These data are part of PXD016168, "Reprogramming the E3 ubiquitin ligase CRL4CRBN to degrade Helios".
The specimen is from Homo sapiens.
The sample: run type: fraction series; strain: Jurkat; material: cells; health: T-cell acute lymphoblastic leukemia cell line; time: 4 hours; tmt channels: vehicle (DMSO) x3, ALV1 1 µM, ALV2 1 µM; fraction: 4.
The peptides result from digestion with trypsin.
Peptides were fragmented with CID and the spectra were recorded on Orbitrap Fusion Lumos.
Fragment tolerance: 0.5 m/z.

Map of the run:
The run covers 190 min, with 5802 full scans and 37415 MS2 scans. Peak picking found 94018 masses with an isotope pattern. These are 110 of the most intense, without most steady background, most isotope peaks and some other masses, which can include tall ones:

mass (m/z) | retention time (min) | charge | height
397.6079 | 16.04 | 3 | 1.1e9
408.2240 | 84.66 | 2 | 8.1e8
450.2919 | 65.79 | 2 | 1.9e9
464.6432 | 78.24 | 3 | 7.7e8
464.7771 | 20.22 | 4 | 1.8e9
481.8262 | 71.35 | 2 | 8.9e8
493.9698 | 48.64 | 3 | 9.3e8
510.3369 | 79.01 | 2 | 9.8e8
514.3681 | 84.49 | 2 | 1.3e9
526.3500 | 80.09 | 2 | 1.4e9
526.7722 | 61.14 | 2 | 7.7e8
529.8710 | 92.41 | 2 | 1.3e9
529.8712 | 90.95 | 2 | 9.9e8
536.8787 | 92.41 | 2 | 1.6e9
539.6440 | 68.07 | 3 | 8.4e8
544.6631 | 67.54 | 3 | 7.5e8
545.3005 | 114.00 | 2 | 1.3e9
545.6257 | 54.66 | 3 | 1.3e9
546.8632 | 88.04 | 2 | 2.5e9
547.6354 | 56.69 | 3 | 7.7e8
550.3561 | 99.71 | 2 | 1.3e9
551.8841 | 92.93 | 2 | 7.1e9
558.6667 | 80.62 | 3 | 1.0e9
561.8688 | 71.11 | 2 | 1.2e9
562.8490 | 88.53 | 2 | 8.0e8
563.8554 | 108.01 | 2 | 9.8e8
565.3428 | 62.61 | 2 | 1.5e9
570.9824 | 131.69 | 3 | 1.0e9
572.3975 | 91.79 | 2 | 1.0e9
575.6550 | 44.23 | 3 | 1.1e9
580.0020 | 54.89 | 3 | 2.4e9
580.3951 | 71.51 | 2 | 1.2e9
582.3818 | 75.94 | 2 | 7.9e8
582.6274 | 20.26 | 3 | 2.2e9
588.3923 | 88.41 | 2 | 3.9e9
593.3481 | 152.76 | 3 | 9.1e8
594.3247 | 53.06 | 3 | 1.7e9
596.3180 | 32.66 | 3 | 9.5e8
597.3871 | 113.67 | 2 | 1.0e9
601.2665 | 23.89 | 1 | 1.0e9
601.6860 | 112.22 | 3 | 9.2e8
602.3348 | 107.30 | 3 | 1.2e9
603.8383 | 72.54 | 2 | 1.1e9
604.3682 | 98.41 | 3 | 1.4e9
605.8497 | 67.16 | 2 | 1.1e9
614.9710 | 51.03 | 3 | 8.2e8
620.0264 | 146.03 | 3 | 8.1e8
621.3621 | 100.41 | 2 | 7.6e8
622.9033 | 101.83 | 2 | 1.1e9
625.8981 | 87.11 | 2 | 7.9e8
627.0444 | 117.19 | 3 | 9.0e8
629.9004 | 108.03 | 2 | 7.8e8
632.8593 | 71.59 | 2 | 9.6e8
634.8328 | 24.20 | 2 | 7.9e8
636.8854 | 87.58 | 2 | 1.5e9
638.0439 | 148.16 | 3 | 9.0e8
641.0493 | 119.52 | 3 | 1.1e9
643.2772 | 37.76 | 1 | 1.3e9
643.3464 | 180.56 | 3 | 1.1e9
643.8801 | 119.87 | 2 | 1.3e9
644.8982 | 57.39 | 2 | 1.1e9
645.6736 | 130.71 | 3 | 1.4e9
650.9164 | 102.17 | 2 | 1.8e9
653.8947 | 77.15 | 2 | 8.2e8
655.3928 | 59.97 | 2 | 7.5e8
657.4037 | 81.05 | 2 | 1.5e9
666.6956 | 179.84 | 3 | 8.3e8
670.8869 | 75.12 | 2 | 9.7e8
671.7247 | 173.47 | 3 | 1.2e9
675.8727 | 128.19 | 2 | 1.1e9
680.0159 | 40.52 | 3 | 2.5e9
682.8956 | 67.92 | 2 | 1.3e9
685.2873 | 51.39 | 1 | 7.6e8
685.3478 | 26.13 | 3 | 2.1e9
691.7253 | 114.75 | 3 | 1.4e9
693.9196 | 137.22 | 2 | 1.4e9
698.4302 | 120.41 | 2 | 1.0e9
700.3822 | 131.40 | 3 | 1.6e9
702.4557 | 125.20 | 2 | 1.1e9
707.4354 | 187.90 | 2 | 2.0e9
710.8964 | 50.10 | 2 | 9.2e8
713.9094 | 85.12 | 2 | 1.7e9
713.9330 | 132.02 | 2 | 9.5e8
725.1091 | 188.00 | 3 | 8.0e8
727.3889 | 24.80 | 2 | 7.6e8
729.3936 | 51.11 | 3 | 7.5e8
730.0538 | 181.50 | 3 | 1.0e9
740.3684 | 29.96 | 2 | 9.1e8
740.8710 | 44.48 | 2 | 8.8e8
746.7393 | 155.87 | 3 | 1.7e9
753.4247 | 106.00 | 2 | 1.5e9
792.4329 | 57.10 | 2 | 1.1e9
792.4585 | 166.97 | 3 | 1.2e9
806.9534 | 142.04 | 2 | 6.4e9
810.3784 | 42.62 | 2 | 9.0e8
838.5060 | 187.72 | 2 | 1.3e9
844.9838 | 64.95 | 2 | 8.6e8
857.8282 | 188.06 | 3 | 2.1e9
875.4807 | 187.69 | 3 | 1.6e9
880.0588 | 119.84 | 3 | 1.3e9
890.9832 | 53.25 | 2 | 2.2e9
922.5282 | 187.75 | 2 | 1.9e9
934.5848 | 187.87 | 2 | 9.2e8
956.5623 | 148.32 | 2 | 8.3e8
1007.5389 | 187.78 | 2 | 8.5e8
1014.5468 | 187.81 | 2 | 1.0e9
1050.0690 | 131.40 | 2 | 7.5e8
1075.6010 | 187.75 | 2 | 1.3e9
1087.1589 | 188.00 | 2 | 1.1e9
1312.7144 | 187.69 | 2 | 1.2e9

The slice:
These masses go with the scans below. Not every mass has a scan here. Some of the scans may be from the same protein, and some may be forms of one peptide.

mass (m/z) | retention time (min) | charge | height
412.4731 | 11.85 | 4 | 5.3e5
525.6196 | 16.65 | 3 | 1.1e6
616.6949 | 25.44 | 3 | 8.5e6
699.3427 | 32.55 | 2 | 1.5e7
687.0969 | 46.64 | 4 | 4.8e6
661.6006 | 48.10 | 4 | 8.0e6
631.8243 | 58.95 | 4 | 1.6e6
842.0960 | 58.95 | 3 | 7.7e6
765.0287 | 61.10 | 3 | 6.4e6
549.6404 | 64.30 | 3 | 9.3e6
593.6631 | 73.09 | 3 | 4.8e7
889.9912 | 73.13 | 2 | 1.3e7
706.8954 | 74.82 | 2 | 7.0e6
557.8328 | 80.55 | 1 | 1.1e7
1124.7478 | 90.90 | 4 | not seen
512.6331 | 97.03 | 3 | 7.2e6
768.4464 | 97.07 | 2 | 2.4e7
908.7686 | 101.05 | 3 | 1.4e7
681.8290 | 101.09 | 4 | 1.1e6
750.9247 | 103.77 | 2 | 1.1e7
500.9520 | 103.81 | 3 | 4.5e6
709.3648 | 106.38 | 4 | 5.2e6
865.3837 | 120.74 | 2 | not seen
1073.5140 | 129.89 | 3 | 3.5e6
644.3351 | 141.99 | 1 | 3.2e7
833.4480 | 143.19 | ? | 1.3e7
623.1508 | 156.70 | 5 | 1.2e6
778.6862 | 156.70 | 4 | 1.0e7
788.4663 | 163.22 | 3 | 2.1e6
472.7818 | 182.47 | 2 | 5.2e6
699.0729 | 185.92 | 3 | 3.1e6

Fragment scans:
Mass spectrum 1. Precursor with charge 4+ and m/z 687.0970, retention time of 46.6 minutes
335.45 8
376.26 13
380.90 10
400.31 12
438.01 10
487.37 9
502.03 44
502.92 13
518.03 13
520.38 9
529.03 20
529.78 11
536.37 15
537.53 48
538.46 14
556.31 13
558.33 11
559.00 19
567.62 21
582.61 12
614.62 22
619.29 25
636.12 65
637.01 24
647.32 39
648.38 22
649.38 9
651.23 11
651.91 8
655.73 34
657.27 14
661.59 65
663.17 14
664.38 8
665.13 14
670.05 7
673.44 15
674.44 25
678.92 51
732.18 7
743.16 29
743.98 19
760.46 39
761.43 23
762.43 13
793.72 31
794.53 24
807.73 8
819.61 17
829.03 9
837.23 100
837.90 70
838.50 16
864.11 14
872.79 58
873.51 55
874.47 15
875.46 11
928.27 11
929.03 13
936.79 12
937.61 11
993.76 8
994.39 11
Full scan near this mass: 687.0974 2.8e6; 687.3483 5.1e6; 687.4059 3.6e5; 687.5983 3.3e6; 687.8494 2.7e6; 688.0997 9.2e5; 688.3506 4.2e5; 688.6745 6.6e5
Likeliest peptide: [TMT6plex]-AVSC[Carbamidomethyl]LNQASTTLHVNC[Carbamidomethyl]SHC[Carbamidomethyl]K[TMT6plex]
Conf.: 0.99
Protein: GATOR2 complex protein WDR24 (WDR24, Q96S15)
What each peak is: 376.26 = y1+, 536.37 = y2+, 673.44 = y3+, 636.12 = y8++, 743.16 = y10++, 793.72 = y11++, 837.23 = y12++, 872.79 = y13++, 936.79 = y14++, 400.31 = b2+, 487.37 = b3+, 647.32 = b4+, 380.90 = y4++ or b5++, 760.46 = y4+ or b5+, 993.76 = y15++ or b16++

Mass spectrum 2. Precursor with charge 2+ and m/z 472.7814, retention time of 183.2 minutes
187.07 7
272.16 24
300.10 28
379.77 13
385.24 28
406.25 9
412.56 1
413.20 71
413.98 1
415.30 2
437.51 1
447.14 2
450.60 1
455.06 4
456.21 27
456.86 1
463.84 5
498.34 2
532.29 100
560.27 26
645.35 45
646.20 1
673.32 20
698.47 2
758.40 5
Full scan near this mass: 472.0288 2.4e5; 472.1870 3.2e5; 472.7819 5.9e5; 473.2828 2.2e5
Likeliest peptide: [TMT6plex]-GMAALPR
Conf.: 0.40
Protein: Glutamate decarboxylase 2 (GAD2, Q05329), if the peptide is right
What each peak is: 272.16 = y2+, 385.24 = y3+, 456.21 = y4+, 560.27 = b4+, 673.32 = b5+, 532.29 = a4+, 645.35 = a5+, 463.84 = precursor-H2O++

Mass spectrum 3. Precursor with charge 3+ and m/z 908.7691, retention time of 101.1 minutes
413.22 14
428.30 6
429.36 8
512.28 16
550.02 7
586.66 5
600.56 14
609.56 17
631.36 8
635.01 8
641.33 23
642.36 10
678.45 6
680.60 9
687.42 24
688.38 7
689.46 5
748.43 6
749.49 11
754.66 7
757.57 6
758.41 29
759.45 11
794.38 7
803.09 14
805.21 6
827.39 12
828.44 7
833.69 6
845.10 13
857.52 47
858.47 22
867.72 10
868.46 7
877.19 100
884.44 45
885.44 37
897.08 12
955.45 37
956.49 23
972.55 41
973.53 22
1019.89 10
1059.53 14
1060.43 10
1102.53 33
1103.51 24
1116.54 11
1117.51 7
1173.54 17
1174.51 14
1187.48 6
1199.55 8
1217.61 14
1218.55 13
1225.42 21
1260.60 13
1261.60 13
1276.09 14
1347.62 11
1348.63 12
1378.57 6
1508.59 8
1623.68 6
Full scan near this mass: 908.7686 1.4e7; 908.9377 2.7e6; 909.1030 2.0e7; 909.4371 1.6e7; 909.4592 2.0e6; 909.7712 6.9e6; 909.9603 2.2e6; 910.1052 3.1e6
Likeliest peptide: [TMT6plex]-VVGSDAVDSGTC[Carbamidomethyl]SSAFAGWEVHTR
Conf.: 0.99
Protein: Zinc finger CCCH-type with G patch domain-containing protein (ZGPAT, Q8N5A5)
What each peak is: 413.22 = y3+, 512.28 = y4+, 641.33 = y5+, 827.39 = y6+, 884.44 = y7+, 955.45 = y8+, 1102.53 = y9+, 1173.54 = y10+, 1260.60 = y11+, 1347.62 = y12+, 754.66 = y13++, 833.69 = y15++, 877.19 = y16++, 1019.89 = y19++, 428.30 = b2+, 687.42 = b5+, 758.41 = b6+, 857.52 = b7+, 429.36 = b7++, 972.55 = b8+, 1059.53 = b9+, 1116.54 = b10+, 1217.61 = b11+, 1225.42 = b22++, 1199.55 = b11-H2O+, 803.09 = b15-H2O++, 642.36 = y5+ 13C, 688.38 = b5+ 13C, 759.45 = b6+ 13C, 828.44 = y6+ 13C, 858.47 = b7+ 13C, 956.49 = y8+ 13C, 973.53 = b8+ 13C, 1060.43 = b9+ 13C, 1103.51 = y9+ 13C, 1117.51 = b10+ 13C, 1174.51 = y10+ 13C, 1218.55 = b11+ 13C

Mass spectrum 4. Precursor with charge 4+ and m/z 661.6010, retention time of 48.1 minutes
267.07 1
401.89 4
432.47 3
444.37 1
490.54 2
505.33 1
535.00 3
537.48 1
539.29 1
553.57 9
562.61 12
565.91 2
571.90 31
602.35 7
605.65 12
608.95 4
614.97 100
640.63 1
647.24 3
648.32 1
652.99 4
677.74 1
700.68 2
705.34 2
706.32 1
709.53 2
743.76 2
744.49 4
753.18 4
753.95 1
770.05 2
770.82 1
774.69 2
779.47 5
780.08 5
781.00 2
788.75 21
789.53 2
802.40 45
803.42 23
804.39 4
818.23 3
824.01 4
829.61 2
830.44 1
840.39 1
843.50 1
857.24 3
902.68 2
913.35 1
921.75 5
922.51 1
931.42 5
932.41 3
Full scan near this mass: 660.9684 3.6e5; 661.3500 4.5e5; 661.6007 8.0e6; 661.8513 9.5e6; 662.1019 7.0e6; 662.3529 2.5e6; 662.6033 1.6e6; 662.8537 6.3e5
Likeliest peptide: [TMT6plex]-K[TMT6plex]FEIEPQSSAHEPGGSLSER
Conf.: 0.99
Protein: Transcription factor 20 (TCF20, Q9UGU0)
What each peak is: 705.34 = y7+, 802.40 = y8+, 401.89 = y8++, 931.42 = y9+, 535.00 = y10++, 770.05 = y15++, 553.57 = b5++, 709.53 = b8++, 788.75 = b10++, 857.24 = b11++, 571.90 = b11+++, 921.75 = b12++, 614.97 = b12+++, 605.65 = y12-NH3++, 779.47 = b10-H2O++, 706.32 = y7+ 13C, 803.42 = y8+ 13C, 932.41 = y9+ 13C

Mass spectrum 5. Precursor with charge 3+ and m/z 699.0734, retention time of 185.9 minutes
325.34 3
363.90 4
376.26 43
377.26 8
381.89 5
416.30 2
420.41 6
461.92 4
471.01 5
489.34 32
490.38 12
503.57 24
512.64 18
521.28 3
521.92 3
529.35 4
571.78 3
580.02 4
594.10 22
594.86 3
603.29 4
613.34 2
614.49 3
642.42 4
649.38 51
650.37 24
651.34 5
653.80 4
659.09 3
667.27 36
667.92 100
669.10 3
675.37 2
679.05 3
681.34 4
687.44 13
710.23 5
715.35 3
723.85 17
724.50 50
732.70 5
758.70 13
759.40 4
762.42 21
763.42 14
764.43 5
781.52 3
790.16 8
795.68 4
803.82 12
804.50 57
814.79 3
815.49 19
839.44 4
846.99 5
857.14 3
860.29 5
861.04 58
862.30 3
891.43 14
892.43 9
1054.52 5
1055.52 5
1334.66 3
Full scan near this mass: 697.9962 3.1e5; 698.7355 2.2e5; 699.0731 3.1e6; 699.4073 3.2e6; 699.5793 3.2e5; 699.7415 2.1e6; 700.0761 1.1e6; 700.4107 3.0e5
Likeliest peptide: [TMT6plex]-FHVLLTTYEIC[Carbamidomethyl]LK[TMT6plex]
Conf.: 0.99
Protein: Chromodomain-helicase-DNA-binding protein 1-like (CHD1L, Q86WJ1)
What each peak is: 376.26 = y1+, 489.34 = y2+, 649.38 = y3+, 325.34 = y3++, 762.42 = y4+, 381.89 = y4++, 891.43 = y5+, 1054.52 = y6+, 613.34 = b3+, 363.90 = b4++, 839.44 = b5+, 420.41 = b5++, 471.01 = b6++, 521.28 = b7++, 667.27 = b9++, 723.85 = b10++, 803.82 = b11++, 594.10 = b8-H2O++, 490.38 = y2+ 13C, 650.37 = y3+ 13C, 892.43 = y5+ 13C

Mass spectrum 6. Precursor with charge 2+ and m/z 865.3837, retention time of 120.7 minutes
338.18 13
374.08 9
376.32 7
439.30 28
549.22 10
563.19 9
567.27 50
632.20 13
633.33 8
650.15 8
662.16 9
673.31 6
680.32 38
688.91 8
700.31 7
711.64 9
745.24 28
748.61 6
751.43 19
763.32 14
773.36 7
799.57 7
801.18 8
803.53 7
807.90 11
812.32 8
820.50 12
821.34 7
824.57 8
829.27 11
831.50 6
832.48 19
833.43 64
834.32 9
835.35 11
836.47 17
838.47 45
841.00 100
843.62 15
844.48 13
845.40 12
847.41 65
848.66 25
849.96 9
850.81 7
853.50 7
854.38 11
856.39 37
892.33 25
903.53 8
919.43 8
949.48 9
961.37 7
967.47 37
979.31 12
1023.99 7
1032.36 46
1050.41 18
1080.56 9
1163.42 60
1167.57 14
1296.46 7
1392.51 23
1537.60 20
Likeliest peptide: [Acetyl]-M[Oxidation]DEESLESALQTYR
Conf.: 0.99
Protein: Zinc finger CCCH-type with G patch domain-containing protein (ZGPAT, Q8N5A5)
What each peak is: 338.18 = y2+, 439.30 = y3+, 567.27 = y4+, 680.32 = y5+, 751.43 = y6+, 838.47 = y7+, 967.47 = y8+, 1080.56 = y9+, 1167.57 = y10+, 563.19 = b4+, 650.15 = b5+, 763.32 = b6+, 892.33 = b7+, 979.31 = b8+, 1050.41 = b9+, 1163.42 = b10+, 1392.51 = b12+, 549.22 = y4-H2O+, 820.50 = y7-H2O+, 949.48 = y8-H2O+, 632.20 = b5-H2O+, 745.24 = b6-H2O+, 961.37 = b8-H2O+, 1032.36 = b9-H2O+, 1537.60 = b13-H2O+, 856.39 = precursor-H2O++

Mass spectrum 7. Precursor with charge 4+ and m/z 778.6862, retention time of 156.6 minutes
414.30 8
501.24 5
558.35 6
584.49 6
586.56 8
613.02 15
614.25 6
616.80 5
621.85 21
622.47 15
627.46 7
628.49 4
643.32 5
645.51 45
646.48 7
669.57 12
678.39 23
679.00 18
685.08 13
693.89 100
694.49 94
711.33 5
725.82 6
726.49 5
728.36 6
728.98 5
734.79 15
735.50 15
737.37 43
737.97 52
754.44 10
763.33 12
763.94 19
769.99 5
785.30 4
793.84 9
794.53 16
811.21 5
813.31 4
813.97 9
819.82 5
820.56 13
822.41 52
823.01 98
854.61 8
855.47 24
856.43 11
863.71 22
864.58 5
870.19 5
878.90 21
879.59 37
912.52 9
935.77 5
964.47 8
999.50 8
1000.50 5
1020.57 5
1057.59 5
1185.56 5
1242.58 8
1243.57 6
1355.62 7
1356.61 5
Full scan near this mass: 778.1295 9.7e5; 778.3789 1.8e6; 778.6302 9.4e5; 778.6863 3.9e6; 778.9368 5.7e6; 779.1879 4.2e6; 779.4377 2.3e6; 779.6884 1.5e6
Likeliest peptide: [TMT6plex]-AIGSSPLGSGEGLLGLSPGPN[Deamidated]GHSHLLK[TMT6plex]
Conf.: 0.90
Protein: Ribonucleoprotein PTB-binding 1 (RAVER1, Q8IY67)
What each peak is: 1020.57 = y7+, 693.89 = y11++, 737.37 = y12++, 793.84 = y13++, 822.41 = y14++, 878.90 = y15++, 586.56 = y15+++, 935.77 = y16++, 414.30 = b2+, 558.35 = b4+, 855.47 = b7+, 912.52 = b8+, 999.50 = b9+, 1242.58 = b12+, 621.85 = b12++, 1355.62 = b13+, 678.39 = b13++, 734.79 = b14++, 763.33 = b15++, 863.71 = b17++, 627.46 = b5-H2O+, 754.44 = b15-H2O++, 854.61 = b17-H2O++, 645.51 = b5+ or y10++, 856.43 = b7+ 13C, 1000.50 = b9+ 13C, 1243.57 = b12+ 13C, 1356.61 = b13+ 13C

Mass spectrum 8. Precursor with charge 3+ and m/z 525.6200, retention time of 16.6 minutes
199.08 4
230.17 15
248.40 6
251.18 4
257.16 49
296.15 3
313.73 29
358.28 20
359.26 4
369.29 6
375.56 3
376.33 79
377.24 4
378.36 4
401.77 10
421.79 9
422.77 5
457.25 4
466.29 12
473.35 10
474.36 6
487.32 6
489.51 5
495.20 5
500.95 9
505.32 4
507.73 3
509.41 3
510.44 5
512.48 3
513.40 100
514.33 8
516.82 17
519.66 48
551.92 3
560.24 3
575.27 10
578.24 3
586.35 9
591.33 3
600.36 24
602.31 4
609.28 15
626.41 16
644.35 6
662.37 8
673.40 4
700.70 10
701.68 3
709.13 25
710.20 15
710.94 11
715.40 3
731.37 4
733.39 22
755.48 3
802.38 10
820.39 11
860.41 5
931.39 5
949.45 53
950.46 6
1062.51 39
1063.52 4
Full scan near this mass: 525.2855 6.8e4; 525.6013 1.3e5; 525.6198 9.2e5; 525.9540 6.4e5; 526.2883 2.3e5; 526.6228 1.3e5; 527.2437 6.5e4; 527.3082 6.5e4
Likeliest peptide: [TMT6plex]-ESESASELHK[TMT6plex]
Conf.: 0.99
Protein: Chromodomain-helicase-DNA-binding protein 1-like (CHD1L, Q86WJ1)
What each peak is: 376.33 = y1+, 513.40 = y2+, 257.16 = y2++, 626.41 = y3+, 313.73 = y3++, 755.48 = y4+, 378.36 = y4++, 421.79 = y5++, 457.25 = y6++, 500.95 = y7++, 575.27 = b3+, 662.37 = b4+, 733.39 = b5+, 820.39 = b6+, 949.45 = b7+, 1062.51 = b8+, 644.35 = b4-H2O+, 715.40 = b5-H2O+, 802.38 = b6-H2O+, 401.77 = b6-H2O++, 931.39 = b7-H2O+, 466.29 = b7-H2O++, 591.33 = b9-H2O++, 358.28 = y1-H2O+ or b5-H2O++, 609.28 = y9++ or y3-NH3+, 519.66 = precursor-H2O+++, 377.24 = y1+ 13C, 514.33 = y2+ 13C, 950.46 = b7+ 13C, 1063.52 = b8+ 13C

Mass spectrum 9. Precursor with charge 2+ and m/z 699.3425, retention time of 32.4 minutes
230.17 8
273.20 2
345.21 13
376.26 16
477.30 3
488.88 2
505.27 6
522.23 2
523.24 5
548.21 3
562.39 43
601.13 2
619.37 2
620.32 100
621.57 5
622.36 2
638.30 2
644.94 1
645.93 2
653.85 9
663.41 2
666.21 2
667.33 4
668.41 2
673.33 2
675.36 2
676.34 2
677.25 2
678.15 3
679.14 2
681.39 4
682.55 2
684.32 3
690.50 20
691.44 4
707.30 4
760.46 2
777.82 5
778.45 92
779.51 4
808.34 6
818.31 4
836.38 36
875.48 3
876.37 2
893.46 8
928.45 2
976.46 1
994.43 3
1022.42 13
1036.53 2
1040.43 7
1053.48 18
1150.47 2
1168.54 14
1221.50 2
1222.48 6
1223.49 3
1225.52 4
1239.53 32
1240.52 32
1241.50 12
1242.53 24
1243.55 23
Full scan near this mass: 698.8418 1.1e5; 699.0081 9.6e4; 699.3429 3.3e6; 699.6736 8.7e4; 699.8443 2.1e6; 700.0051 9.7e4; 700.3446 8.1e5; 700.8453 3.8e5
Likeliest peptide: [TMT6plex]-DC[Carbamidomethyl]DSEWK[TMT6plex]
Conf.: 0.99
Protein: tRNA wybutosine-synthesizing protein 4 (LCMT2, O60294)
What each peak is: 376.26 = y1+, 562.39 = y2+, 691.44 = y3+, 778.45 = y4+, 893.46 = y5+, 1053.48 = y6+, 345.21 = b1+, 505.27 = b2+, 620.32 = b3+, 707.30 = b4+, 836.38 = b5+, 1022.42 = b6+, 673.33 = y3-H2O+, 760.46 = y4-H2O+, 875.48 = y5-H2O+, 1036.53 = y6-NH3+, 818.31 = b5-H2O+, 477.30 = a2+, 808.34 = a5+, 994.43 = a6+, 690.50 = precursor-H2O++, 779.51 = y4+ 13C

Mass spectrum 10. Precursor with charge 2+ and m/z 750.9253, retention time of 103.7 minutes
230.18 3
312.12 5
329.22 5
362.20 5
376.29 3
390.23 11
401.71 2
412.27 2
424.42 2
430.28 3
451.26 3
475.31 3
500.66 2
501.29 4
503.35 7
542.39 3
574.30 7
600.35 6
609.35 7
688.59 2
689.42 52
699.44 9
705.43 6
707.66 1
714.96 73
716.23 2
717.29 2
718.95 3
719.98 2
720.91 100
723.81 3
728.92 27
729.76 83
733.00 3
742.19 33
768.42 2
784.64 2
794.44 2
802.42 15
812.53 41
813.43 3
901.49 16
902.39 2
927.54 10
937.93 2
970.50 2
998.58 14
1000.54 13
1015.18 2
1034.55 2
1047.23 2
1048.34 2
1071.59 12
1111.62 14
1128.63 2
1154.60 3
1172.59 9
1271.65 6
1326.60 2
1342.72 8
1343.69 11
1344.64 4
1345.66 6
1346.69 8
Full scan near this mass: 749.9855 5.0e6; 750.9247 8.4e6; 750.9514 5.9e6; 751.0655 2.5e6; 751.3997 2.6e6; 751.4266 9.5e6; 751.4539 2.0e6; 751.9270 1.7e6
Likeliest peptide: [TMT6plex]-C[Carbamidomethyl]LADIVVATPGR
Conf.: 0.99
Protein: ATP-dependent RNA helicase DDX51 (DDX51, Q8N8A6)
What each peak is: 329.22 = y3+, 430.28 = y4+, 501.29 = y5+, 600.35 = y6+, 699.44 = y7+, 812.53 = y8+, 927.54 = y9+, 998.58 = y10+, 1111.62 = y11+, 390.23 = b1+, 503.35 = b2+, 574.30 = b3+, 689.42 = b4+, 802.42 = b5+, 901.49 = b6+, 1000.54 = b7+, 1071.59 = b8+, 1172.59 = b9+, 312.12 = y3-NH3+, 794.44 = y8-H2O+, 1154.60 = b9-H2O+, 362.20 = a1+, 475.31 = a2+, 742.19 = precursor-H2O++, 813.43 = y8+ 13C, 902.39 = b6+ 13C

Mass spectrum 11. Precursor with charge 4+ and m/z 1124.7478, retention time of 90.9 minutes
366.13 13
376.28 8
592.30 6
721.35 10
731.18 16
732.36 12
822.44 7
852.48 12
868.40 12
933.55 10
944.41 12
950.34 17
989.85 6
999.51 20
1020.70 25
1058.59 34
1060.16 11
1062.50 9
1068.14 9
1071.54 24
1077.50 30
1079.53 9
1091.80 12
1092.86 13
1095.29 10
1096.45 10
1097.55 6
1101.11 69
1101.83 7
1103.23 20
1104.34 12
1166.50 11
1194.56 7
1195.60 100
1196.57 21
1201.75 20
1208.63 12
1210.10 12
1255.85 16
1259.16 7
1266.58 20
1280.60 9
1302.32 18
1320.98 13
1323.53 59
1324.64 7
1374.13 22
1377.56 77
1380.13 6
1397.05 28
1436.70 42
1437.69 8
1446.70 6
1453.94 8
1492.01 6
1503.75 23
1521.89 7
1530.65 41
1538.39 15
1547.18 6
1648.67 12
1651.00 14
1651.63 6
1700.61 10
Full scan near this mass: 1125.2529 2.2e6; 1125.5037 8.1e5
Likeliest peptide: [TMT6plex]-EFTSQQEEDLPDQC[Carbamidomethyl]C[Carbamidomethyl]GSHGNEDNVSHAPVMFETDK[TMT6plex]
Conf.: 0.99
Protein: BLOC-2 complex member HPS5 (HPS5, Q9UPZ3)
What each peak is: 376.28 = y1+, 592.30 = y3+, 721.35 = y4+, 868.40 = y5+, 999.51 = y6+, 1195.60 = y8+, 1266.58 = y9+, 852.48 = y13++, 1060.16 = y17++, 1280.60 = y21++, 1530.65 = y25++, 1020.70 = y25+++, 1058.59 = y26+++, 1380.13 = y34+++, 822.44 = b5+, 1079.53 = b7+, 1208.63 = b8+, 1323.53 = b9+, 1436.70 = b10+, 1648.67 = b12+, 1397.05 = b22++, 1453.94 = b23++, 1503.75 = b24++, 1547.18 = b25++, 1651.00 = b27++, 1101.11 = b27+++, 1166.50 = b29+++, 1259.16 = b31+++, 1302.32 = b32+++, 1062.50 = b7-NH3+, 950.34 = y23+++ or b6+, 1077.50 = b26+++ or b16++, 1196.57 = y8+ 13C, 1324.64 = b9+ 13C, 1437.69 = b10+ 13C

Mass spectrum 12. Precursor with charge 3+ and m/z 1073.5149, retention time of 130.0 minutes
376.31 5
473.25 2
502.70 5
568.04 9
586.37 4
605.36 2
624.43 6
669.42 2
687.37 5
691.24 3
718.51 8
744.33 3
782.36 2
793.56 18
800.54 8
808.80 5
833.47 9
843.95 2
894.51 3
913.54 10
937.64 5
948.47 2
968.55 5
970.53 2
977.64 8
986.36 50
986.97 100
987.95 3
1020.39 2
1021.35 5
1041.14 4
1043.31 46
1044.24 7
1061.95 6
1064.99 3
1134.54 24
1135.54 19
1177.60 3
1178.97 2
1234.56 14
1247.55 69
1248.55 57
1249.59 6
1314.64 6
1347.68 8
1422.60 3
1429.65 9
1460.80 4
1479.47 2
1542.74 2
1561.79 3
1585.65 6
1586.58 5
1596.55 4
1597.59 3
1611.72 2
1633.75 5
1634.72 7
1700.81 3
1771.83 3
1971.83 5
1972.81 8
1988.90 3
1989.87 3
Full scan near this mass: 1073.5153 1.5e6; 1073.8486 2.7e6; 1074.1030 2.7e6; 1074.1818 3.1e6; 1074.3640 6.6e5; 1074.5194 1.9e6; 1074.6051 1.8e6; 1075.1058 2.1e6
Likeliest peptide: [TMT6plex]-DSGSDTASAIIPSTTPSVDS[Phospho]DDESVVK[TMT6plex]
Conf.: 0.35
Could also be: [TMT6plex]-DSGSDTASAIIPSTTPS[Phospho]VDSDDESVVK[TMT6plex] (0.35); [TMT6plex]-DSGSDTASAIIPSTTPSVDSDDES[Phospho]VVK[TMT6plex] (0.15)
The peaks do not settle the modification site.
Protein: Rab11 family-interacting protein 1 (RAB11FIP1, Q6WKZ4)
What each peak is, taking the likeliest candidate: 376.31 = y1+, 1020.39 = y7+, 1585.65 = y12+, 793.56 = y12++, 843.95 = y13++, 894.51 = y14++, 1971.83 = y16+, 986.36 = y16++, 1043.31 = y17++, 691.24 = b5+, 1021.35 = b9+, 1134.54 = b10+, 568.04 = b10++, 1247.55 = b11+, 1633.75 = b15+, 744.33 = y12-H3PO4++, 1429.65 = y26-NH3++, 1135.54 = b10+ 13C, 1248.55 = b11+ 13C, 1586.58 = y12+ 13C

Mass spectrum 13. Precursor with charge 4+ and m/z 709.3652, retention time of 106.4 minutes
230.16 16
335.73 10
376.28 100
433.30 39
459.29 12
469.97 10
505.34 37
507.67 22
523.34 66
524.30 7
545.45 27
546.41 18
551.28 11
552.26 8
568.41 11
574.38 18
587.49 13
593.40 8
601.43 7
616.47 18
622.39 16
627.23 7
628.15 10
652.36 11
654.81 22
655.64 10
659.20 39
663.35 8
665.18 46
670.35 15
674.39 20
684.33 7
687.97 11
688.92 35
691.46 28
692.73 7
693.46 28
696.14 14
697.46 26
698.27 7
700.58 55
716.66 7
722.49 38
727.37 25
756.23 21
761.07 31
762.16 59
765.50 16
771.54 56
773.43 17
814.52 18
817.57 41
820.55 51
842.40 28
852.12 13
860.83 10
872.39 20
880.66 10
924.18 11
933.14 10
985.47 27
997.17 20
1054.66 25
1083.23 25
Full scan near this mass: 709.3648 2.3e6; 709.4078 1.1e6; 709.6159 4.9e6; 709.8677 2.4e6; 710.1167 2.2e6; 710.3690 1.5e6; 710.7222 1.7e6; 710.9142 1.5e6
Likeliest peptide: [TMT6plex]-VC[Carbamidomethyl]FHPTEAHVLLSGSQDGFM[Oxidation]K[TMT6plex]
Conf.: 0.99
Protein: GATOR2 complex protein WDR24 (WDR24, Q96S15)
What each peak is: 376.28 = y1+, 523.34 = y2+, 670.35 = y3+, 335.73 = y3++, 727.37 = y4+, 842.40 = y5+, 601.43 = y9++, 773.43 = b4+, 654.81 = b9++, 761.07 = b11++, 817.57 = b12++, 545.45 = b12+++, 860.83 = b13++, 593.40 = b14+++, 933.14 = b15++, 997.17 = b16++, 665.18 = b16+++, 1054.66 = b17++, 1083.23 = b18++, 722.49 = b18+++, 771.54 = b19+++, 820.55 = b20+++, 505.34 = y2-H2O+, 652.36 = y3-H2O+, 852.12 = b13-H2O++, 880.66 = b14-H2O++, 524.30 = y2+ 13C

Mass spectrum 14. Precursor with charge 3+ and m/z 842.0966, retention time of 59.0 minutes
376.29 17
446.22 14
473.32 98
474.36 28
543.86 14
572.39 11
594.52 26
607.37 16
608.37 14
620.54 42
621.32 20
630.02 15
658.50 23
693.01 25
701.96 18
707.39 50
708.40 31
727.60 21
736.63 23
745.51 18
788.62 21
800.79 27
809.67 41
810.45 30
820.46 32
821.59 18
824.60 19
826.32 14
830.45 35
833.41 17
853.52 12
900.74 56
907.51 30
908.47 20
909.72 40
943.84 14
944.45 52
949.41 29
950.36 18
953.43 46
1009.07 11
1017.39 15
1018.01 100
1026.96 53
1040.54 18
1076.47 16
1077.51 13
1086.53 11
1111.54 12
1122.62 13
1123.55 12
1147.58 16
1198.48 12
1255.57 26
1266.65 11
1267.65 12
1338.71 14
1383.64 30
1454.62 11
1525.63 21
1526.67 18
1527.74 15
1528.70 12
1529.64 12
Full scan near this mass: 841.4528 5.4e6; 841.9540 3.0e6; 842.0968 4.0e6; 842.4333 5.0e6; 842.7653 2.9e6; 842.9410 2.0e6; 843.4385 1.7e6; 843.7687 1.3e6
Likeliest peptide: [TMT6plex]-SEPQYDHTAGSSQSLSFPK[TMT6plex]
Conf.: 0.99
Protein: BLOC-2 complex member HPS5 (HPS5, Q9UPZ3)
What each peak is: 376.29 = y1+, 473.32 = y2+, 620.54 = y3+, 707.39 = y4+, 820.46 = y5+, 907.51 = y6+, 1122.62 = y8+, 1266.65 = y10+, 788.62 = y13++, 446.22 = b2+, 949.41 = b6+, 1086.53 = b7+, 543.86 = b7++, 594.52 = b8++, 630.02 = b9++, 658.50 = b10++, 701.96 = b11++, 745.51 = b12++, 809.67 = b13++, 909.72 = b15++, 953.43 = b16++, 1026.96 = b17++, 474.36 = y2+ 13C, 821.59 = y5+ 13C, 908.47 = y6+ 13C, 950.36 = b6+ 13C

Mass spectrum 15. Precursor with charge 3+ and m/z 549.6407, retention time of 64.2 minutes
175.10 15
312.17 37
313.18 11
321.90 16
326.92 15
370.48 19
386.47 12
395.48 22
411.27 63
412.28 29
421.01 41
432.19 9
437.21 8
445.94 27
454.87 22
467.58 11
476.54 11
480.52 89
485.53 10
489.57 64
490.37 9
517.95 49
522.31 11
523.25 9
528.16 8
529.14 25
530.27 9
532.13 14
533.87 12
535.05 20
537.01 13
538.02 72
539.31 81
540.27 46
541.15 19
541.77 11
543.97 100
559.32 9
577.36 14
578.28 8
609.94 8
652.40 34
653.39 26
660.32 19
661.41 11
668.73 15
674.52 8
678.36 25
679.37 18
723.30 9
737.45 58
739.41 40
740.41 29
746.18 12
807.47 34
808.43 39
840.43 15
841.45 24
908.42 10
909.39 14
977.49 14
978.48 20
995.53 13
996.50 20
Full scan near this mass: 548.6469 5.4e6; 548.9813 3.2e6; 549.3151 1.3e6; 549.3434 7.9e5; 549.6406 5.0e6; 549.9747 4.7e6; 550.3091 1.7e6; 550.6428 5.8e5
Likeliest peptide: [TMT6plex]-LFSTETSLQVHR
Conf.: 0.99
Protein: Zinc finger protein 574 (ZNF574, Q6ZN55)
What each peak is: 175.10 = y1+, 312.17 = y2+, 411.27 = y3+, 539.31 = y4+, 652.40 = y5+, 326.92 = y5++, 739.41 = y6+, 370.48 = y6++, 840.43 = y7+, 421.01 = y7++, 485.53 = y8++, 577.36 = b3+, 678.36 = b4+, 807.47 = b5+, 908.42 = b6+, 454.87 = b6++, 995.53 = b7+, 522.31 = y4-NH3+, 559.32 = b3-H2O+, 445.94 = b6-H2O++, 977.49 = b7-H2O+, 609.94 = b9-H2O++, 543.97 = precursor-H2O+++

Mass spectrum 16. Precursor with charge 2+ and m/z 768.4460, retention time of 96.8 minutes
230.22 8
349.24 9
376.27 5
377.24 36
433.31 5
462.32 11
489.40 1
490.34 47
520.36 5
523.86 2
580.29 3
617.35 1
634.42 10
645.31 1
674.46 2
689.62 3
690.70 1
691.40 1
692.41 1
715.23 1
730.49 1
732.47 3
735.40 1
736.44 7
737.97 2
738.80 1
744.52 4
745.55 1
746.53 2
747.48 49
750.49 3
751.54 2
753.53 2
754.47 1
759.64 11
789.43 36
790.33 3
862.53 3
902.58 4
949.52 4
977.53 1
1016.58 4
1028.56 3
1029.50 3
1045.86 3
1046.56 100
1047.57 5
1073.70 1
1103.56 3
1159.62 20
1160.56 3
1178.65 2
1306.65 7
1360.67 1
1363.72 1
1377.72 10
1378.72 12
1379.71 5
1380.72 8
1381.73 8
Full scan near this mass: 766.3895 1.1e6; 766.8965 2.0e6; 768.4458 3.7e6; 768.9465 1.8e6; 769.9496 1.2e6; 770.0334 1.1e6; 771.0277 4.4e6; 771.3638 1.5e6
Likeliest peptide: [TMT6plex]-FLPSDINSGK[TMT6plex]
Conf.: 0.99
Protein: Isoform 3 of Tudor domain-containing protein 3 (TDRD3, Q9H7E2-3)
What each peak is: 376.27 = y1+, 433.31 = y2+, 520.36 = y3+, 634.42 = y4+, 747.48 = y5+, 862.53 = y6+, 949.52 = y7+, 1046.56 = y8+, 1159.62 = y9+, 580.29 = y9++, 377.24 = b1+, 490.34 = b2+, 674.46 = b4+, 789.43 = b5+, 902.58 = b6+, 1016.58 = b7+, 1103.56 = b8+, 1028.56 = y8-H2O+, 1029.50 = y8-NH3+, 349.24 = a1+, 462.32 = a2+, 759.64 = precursor-H2O++, 790.33 = b5+ 13C, 1047.57 = y8+ 13C

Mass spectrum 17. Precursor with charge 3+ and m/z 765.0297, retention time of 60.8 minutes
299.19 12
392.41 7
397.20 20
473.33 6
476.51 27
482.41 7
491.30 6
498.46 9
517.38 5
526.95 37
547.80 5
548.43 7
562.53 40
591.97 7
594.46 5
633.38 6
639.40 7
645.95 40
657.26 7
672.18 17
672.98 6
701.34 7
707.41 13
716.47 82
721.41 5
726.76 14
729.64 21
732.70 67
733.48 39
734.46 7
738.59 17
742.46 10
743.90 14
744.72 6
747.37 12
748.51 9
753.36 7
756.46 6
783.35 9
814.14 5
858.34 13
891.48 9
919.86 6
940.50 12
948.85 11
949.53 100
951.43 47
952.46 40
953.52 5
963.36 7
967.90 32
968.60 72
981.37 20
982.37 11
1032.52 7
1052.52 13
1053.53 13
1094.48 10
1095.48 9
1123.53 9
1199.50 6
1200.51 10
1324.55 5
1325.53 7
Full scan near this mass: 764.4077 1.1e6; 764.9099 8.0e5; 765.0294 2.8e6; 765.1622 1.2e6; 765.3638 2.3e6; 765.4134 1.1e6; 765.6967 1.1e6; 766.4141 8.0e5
Likeliest peptide: no peptide assigned

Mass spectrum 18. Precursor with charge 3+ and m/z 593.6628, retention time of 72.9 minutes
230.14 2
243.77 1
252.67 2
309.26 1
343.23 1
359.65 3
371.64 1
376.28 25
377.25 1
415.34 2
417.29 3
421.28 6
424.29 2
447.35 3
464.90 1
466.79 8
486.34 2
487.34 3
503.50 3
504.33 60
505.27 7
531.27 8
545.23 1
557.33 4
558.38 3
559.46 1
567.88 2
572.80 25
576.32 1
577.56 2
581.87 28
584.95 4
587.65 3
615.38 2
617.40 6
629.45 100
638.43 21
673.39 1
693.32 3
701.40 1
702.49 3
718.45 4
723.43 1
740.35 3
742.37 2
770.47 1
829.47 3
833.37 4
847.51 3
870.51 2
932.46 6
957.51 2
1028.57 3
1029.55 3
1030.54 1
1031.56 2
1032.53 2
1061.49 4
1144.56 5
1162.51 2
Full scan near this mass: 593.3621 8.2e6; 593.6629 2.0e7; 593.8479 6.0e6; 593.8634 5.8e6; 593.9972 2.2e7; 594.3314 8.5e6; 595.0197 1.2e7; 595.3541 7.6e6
Likeliest peptide: [TMT6plex]-SLDQC[Carbamidomethyl]VETLQK[TMT6plex]
Conf.: 0.99
Protein: Zinc finger CCCH-type with G patch domain-containing protein (ZGPAT, Q8N5A5)
What each peak is: 376.28 = y1+, 504.33 = y2+, 252.67 = y2++, 617.40 = y3+, 718.45 = y4+, 359.65 = y4++, 847.51 = y5+, 833.37 = b5+, 417.29 = b5++, 932.46 = b6+, 466.79 = b6++, 1061.49 = b7+, 531.27 = b7++, 1162.51 = b8+, 581.87 = b8++, 638.43 = b9++, 702.49 = b10++, 487.34 = y2-NH3+, 829.47 = y5-H2O+, 1144.56 = b8-H2O+, 572.80 = b8-H2O++, 629.45 = b9-H2O++, 693.32 = b10-H2O++, 587.65 = precursor-H2O+++, 377.25 = y1+ 13C, 505.27 = y2+ 13C

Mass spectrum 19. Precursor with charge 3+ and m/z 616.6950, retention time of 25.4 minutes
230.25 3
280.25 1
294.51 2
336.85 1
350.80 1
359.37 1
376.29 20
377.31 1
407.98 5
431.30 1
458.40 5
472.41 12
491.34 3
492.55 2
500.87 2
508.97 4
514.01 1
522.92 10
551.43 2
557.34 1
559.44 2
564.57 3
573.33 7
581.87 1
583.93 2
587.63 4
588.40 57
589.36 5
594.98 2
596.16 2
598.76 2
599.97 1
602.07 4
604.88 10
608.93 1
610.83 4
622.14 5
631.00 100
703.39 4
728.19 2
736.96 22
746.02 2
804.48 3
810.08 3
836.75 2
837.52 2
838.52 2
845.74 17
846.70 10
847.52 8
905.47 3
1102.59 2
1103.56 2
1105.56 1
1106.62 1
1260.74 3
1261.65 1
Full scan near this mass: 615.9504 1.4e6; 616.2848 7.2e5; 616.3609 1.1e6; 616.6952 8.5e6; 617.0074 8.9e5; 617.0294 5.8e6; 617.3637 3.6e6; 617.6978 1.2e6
Likeliest peptide: [TMT6plex]-K[TMT6plex]LNETTDPDK[TMT6plex]
Conf.: 0.99
Protein: Cysteine--tRNA ligase, cytoplasmic (CARS1, P49589)
What each peak is: 376.29 = y1+, 491.34 = y2+, 588.40 = y3+, 703.39 = y4+, 804.48 = y5+, 905.47 = y6+, 407.98 = b3++, 472.41 = b4++, 522.92 = b5++, 573.33 = b6++, 1260.74 = b7+, 631.00 = b7++, 736.96 = b9++, 508.97 = y7-H2O++, 564.57 = b6-H2O++, 559.44 = a1+, 610.83 = precursor-H2O+++, 377.31 = y1+ 13C, 589.36 = y3+ 13C

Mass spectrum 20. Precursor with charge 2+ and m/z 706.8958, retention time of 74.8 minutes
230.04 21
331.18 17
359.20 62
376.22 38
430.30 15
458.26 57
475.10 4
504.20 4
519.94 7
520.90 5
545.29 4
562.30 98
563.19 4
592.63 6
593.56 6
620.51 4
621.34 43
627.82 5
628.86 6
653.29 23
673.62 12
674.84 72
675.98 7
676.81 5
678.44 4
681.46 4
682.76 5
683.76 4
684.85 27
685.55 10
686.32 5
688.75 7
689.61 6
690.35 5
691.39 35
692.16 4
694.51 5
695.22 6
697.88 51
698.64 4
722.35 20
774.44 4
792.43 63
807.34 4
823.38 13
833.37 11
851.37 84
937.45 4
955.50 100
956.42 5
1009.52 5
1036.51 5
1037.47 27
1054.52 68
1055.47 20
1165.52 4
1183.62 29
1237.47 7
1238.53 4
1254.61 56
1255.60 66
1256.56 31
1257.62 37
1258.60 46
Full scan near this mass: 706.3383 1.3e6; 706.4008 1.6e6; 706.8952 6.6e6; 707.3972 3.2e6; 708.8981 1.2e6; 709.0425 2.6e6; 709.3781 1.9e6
Likeliest peptide: [TMT6plex]-EVYTEWK[TMT6plex]
Conf.: 0.99
Protein: Transcription elongation factor A N-terminal and central domain-containing protein 2 (TCEANC2, Q96MN5)
What each peak is: 376.22 = y1+, 562.30 = y2+, 691.39 = y3+, 792.43 = y4+, 955.50 = y5+, 1054.52 = y6+, 359.20 = b1+, 458.26 = b2+, 621.34 = b3+, 722.35 = b4+, 851.37 = b5+, 1037.47 = b6+, 545.29 = y2-NH3+, 774.44 = y4-H2O+, 937.45 = y5-H2O+, 1036.51 = y6-H2O+, 833.37 = b5-H2O+, 331.18 = a1+, 430.30 = a2+, 823.38 = a5+, 1009.52 = a6+, 697.88 = precursor-H2O++, 563.19 = y2+ 13C, 956.42 = y5+ 13C, 1055.47 = y6+ 13C

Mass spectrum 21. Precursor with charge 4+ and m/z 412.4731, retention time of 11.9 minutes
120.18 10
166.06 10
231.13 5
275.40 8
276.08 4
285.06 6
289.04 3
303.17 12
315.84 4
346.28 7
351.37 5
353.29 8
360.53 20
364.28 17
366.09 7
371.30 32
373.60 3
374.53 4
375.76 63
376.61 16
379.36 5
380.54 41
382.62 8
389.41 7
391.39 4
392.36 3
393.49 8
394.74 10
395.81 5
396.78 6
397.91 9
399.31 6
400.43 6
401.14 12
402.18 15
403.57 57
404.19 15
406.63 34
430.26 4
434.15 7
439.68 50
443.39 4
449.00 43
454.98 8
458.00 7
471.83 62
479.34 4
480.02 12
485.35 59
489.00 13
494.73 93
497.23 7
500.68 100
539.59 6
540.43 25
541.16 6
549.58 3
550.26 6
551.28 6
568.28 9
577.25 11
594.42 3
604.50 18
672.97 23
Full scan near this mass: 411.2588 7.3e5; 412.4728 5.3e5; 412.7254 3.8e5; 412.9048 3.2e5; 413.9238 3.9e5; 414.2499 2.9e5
Likeliest peptide: [TMT6plex]-RPSSTALHQHHF
Conf.: 0.85
Protein: LIM domain-containing protein 1 (LIMD1, Q9UGP4)
What each peak is: 166.06 = y1+, 303.17 = y2+, 568.28 = y4+, 353.29 = y5++, 471.83 = b7++, 540.43 = b8++, 604.50 = b9++, 403.57 = b9+++, 672.97 = b10++, 449.00 = b10+++, 494.73 = b11+++, 550.26 = y4-H2O+, 120.18 = imm(F)

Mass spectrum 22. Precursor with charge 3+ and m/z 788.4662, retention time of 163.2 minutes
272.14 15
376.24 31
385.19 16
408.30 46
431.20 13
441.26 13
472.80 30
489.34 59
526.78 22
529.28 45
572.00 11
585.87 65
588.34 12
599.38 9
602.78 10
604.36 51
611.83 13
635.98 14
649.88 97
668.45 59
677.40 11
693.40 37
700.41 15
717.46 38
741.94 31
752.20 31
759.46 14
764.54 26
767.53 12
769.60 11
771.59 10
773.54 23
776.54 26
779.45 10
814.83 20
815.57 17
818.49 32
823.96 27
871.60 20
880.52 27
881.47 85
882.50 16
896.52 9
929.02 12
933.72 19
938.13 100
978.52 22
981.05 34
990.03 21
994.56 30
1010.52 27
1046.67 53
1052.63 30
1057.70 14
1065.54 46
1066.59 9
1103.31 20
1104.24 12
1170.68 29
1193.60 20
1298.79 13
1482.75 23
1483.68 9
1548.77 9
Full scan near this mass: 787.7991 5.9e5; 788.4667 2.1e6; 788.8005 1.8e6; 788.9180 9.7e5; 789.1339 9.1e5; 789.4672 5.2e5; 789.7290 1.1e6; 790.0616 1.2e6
Likeliest peptide: [TMT6plex]-K[TMT6plex]LDELIQSC[Carbamidomethyl]TLDLK[TMT6plex]
Conf.: 0.99
Protein: Transcription factor E2F3 (E2F3, O00716)
What each peak is: 376.24 = y1+, 489.34 = y2+, 604.36 = y3+, 717.46 = y4+, 818.49 = y5+, 978.52 = y6+, 1065.54 = y7+, 1193.60 = y8+, 1548.77 = y11+, 408.30 = b3++, 472.80 = b4++, 1057.70 = b5+, 529.28 = b5++, 1170.68 = b6+, 585.87 = b6++, 1298.79 = b7+, 649.88 = b7++, 693.40 = b8++, 773.54 = b9++, 880.52 = b11++, 938.13 = b12++, 994.56 = b13++, 588.34 = y8-H2O++, 764.54 = b9-H2O++, 871.60 = b11-H2O++, 929.02 = b12-H2O++, 700.41 = b2+ or y4-NH3+, 1066.59 = y7+ 13C

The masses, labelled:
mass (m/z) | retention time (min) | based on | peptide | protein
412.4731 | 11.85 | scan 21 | [TMT6plex]-RPSSTALHQHHF | LIMD1
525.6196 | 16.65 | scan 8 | [TMT6plex]-ESESASELHK[TMT6plex] | CHD1L
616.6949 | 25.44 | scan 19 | [TMT6plex]-K[TMT6plex]LNETTDPDK[TMT6plex] | CARS1
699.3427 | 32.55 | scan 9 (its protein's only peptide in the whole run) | [TMT6plex]-DC[Carbamidomethyl]DSEWK[TMT6plex] | LCMT2 (rests on one peptide)
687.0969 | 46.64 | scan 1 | [TMT6plex]-AVSC[Carbamidomethyl]LNQASTTLHVNC[Carbamidomethyl]SHC[Carbamidomethyl]K[TMT6plex] | WDR24
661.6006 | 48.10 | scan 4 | [TMT6plex]-K[TMT6plex]FEIEPQSSAHEPGGSLSER | TCF20
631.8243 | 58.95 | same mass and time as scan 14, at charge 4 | [TMT6plex]-SEPQYDHTAGSSQSLSFPK[TMT6plex] | HPS5
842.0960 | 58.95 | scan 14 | [TMT6plex]-SEPQYDHTAGSSQSLSFPK[TMT6plex] | HPS5
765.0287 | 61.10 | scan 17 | unknown | -
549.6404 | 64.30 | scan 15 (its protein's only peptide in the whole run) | [TMT6plex]-LFSTETSLQVHR | ZNF574 (rests on one peptide)
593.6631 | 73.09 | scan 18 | [TMT6plex]-SLDQC[Carbamidomethyl]VETLQK[TMT6plex] | ZGPAT
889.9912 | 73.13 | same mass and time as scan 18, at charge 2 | [TMT6plex]-SLDQC[Carbamidomethyl]VETLQK[TMT6plex] | ZGPAT
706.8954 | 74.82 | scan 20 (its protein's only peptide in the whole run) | [TMT6plex]-EVYTEWK[TMT6plex] | TCEANC2 (rests on one peptide)
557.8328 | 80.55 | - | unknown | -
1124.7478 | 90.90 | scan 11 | [TMT6plex]-EFTSQQEEDLPDQC[Carbamidomethyl]C[Carbamidomethyl]GSHGNEDNVSHAPVMFETDK[TMT6plex] | HPS5
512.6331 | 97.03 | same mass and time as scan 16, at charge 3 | [TMT6plex]-FLPSDINSGK[TMT6plex] | TDRD3
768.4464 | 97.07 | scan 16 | [TMT6plex]-FLPSDINSGK[TMT6plex] | TDRD3
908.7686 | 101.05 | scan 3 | [TMT6plex]-VVGSDAVDSGTC[Carbamidomethyl]SSAFAGWEVHTR | ZGPAT
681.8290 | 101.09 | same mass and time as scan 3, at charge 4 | [TMT6plex]-VVGSDAVDSGTC[Carbamidomethyl]SSAFAGWEVHTR | ZGPAT
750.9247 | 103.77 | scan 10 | [TMT6plex]-C[Carbamidomethyl]LADIVVATPGR | DDX51
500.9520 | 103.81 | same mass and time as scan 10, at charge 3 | [TMT6plex]-C[Carbamidomethyl]LADIVVATPGR | DDX51
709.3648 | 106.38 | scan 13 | [TMT6plex]-VC[Carbamidomethyl]FHPTEAHVLLSGSQDGFM[Oxidation]K[TMT6plex] | WDR24
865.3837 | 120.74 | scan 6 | [Acetyl]-M[Oxidation]DEESLESALQTYR | ZGPAT
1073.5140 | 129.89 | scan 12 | [TMT6plex]-DSGSDTASAIIPSTTPSVDS[Phospho]DDESVVK[TMT6plex] (site uncertain) | RAB11FIP1
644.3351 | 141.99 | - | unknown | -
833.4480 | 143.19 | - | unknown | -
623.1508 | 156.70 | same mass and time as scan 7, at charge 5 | [TMT6plex]-AIGSSPLGSGEGLLGLSPGPN[Deamidated]GHSHLLK[TMT6plex] | RAVER1
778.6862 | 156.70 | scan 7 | [TMT6plex]-AIGSSPLGSGEGLLGLSPGPN[Deamidated]GHSHLLK[TMT6plex] | RAVER1
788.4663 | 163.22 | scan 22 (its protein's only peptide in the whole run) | [TMT6plex]-K[TMT6plex]LDELIQSC[Carbamidomethyl]TLDLK[TMT6plex] | E2F3 (rests on one peptide)
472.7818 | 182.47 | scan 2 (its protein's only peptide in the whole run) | [TMT6plex]-GMAALPR (only a guess) | GAD2, if the peptide is right (rests on one peptide)
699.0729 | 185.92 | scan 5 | [TMT6plex]-FHVLLTTYEIC[Carbamidomethyl]LK[TMT6plex] | CHD1L

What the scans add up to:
- Scans 1 and 13: 2 peptides of GATOR2 complex protein WDR24 (WDR24, Q96S15). These scans cover residues 126-146 and 704-723 of its 790 residues.
- Scans 3, 6 and 18: 3 peptides of Zinc finger CCCH-type with G patch domain-containing protein (ZGPAT, Q8N5A5). These scans cover residues 1-14, 311-334 and 373-383 of its 531 residues.
- Scans 5 and 8: 2 peptides of Chromodomain-helicase-DNA-binding protein 1-like (CHD1L, Q86WJ1). These scans cover residues 146-158 and 243-252 of its 897 residues.
- Scans 11 and 14: 2 peptides of BLOC-2 complex member HPS5 (HPS5, Q9UPZ3). These scans cover residues 276-294 and 483-517 of its 1129 residues.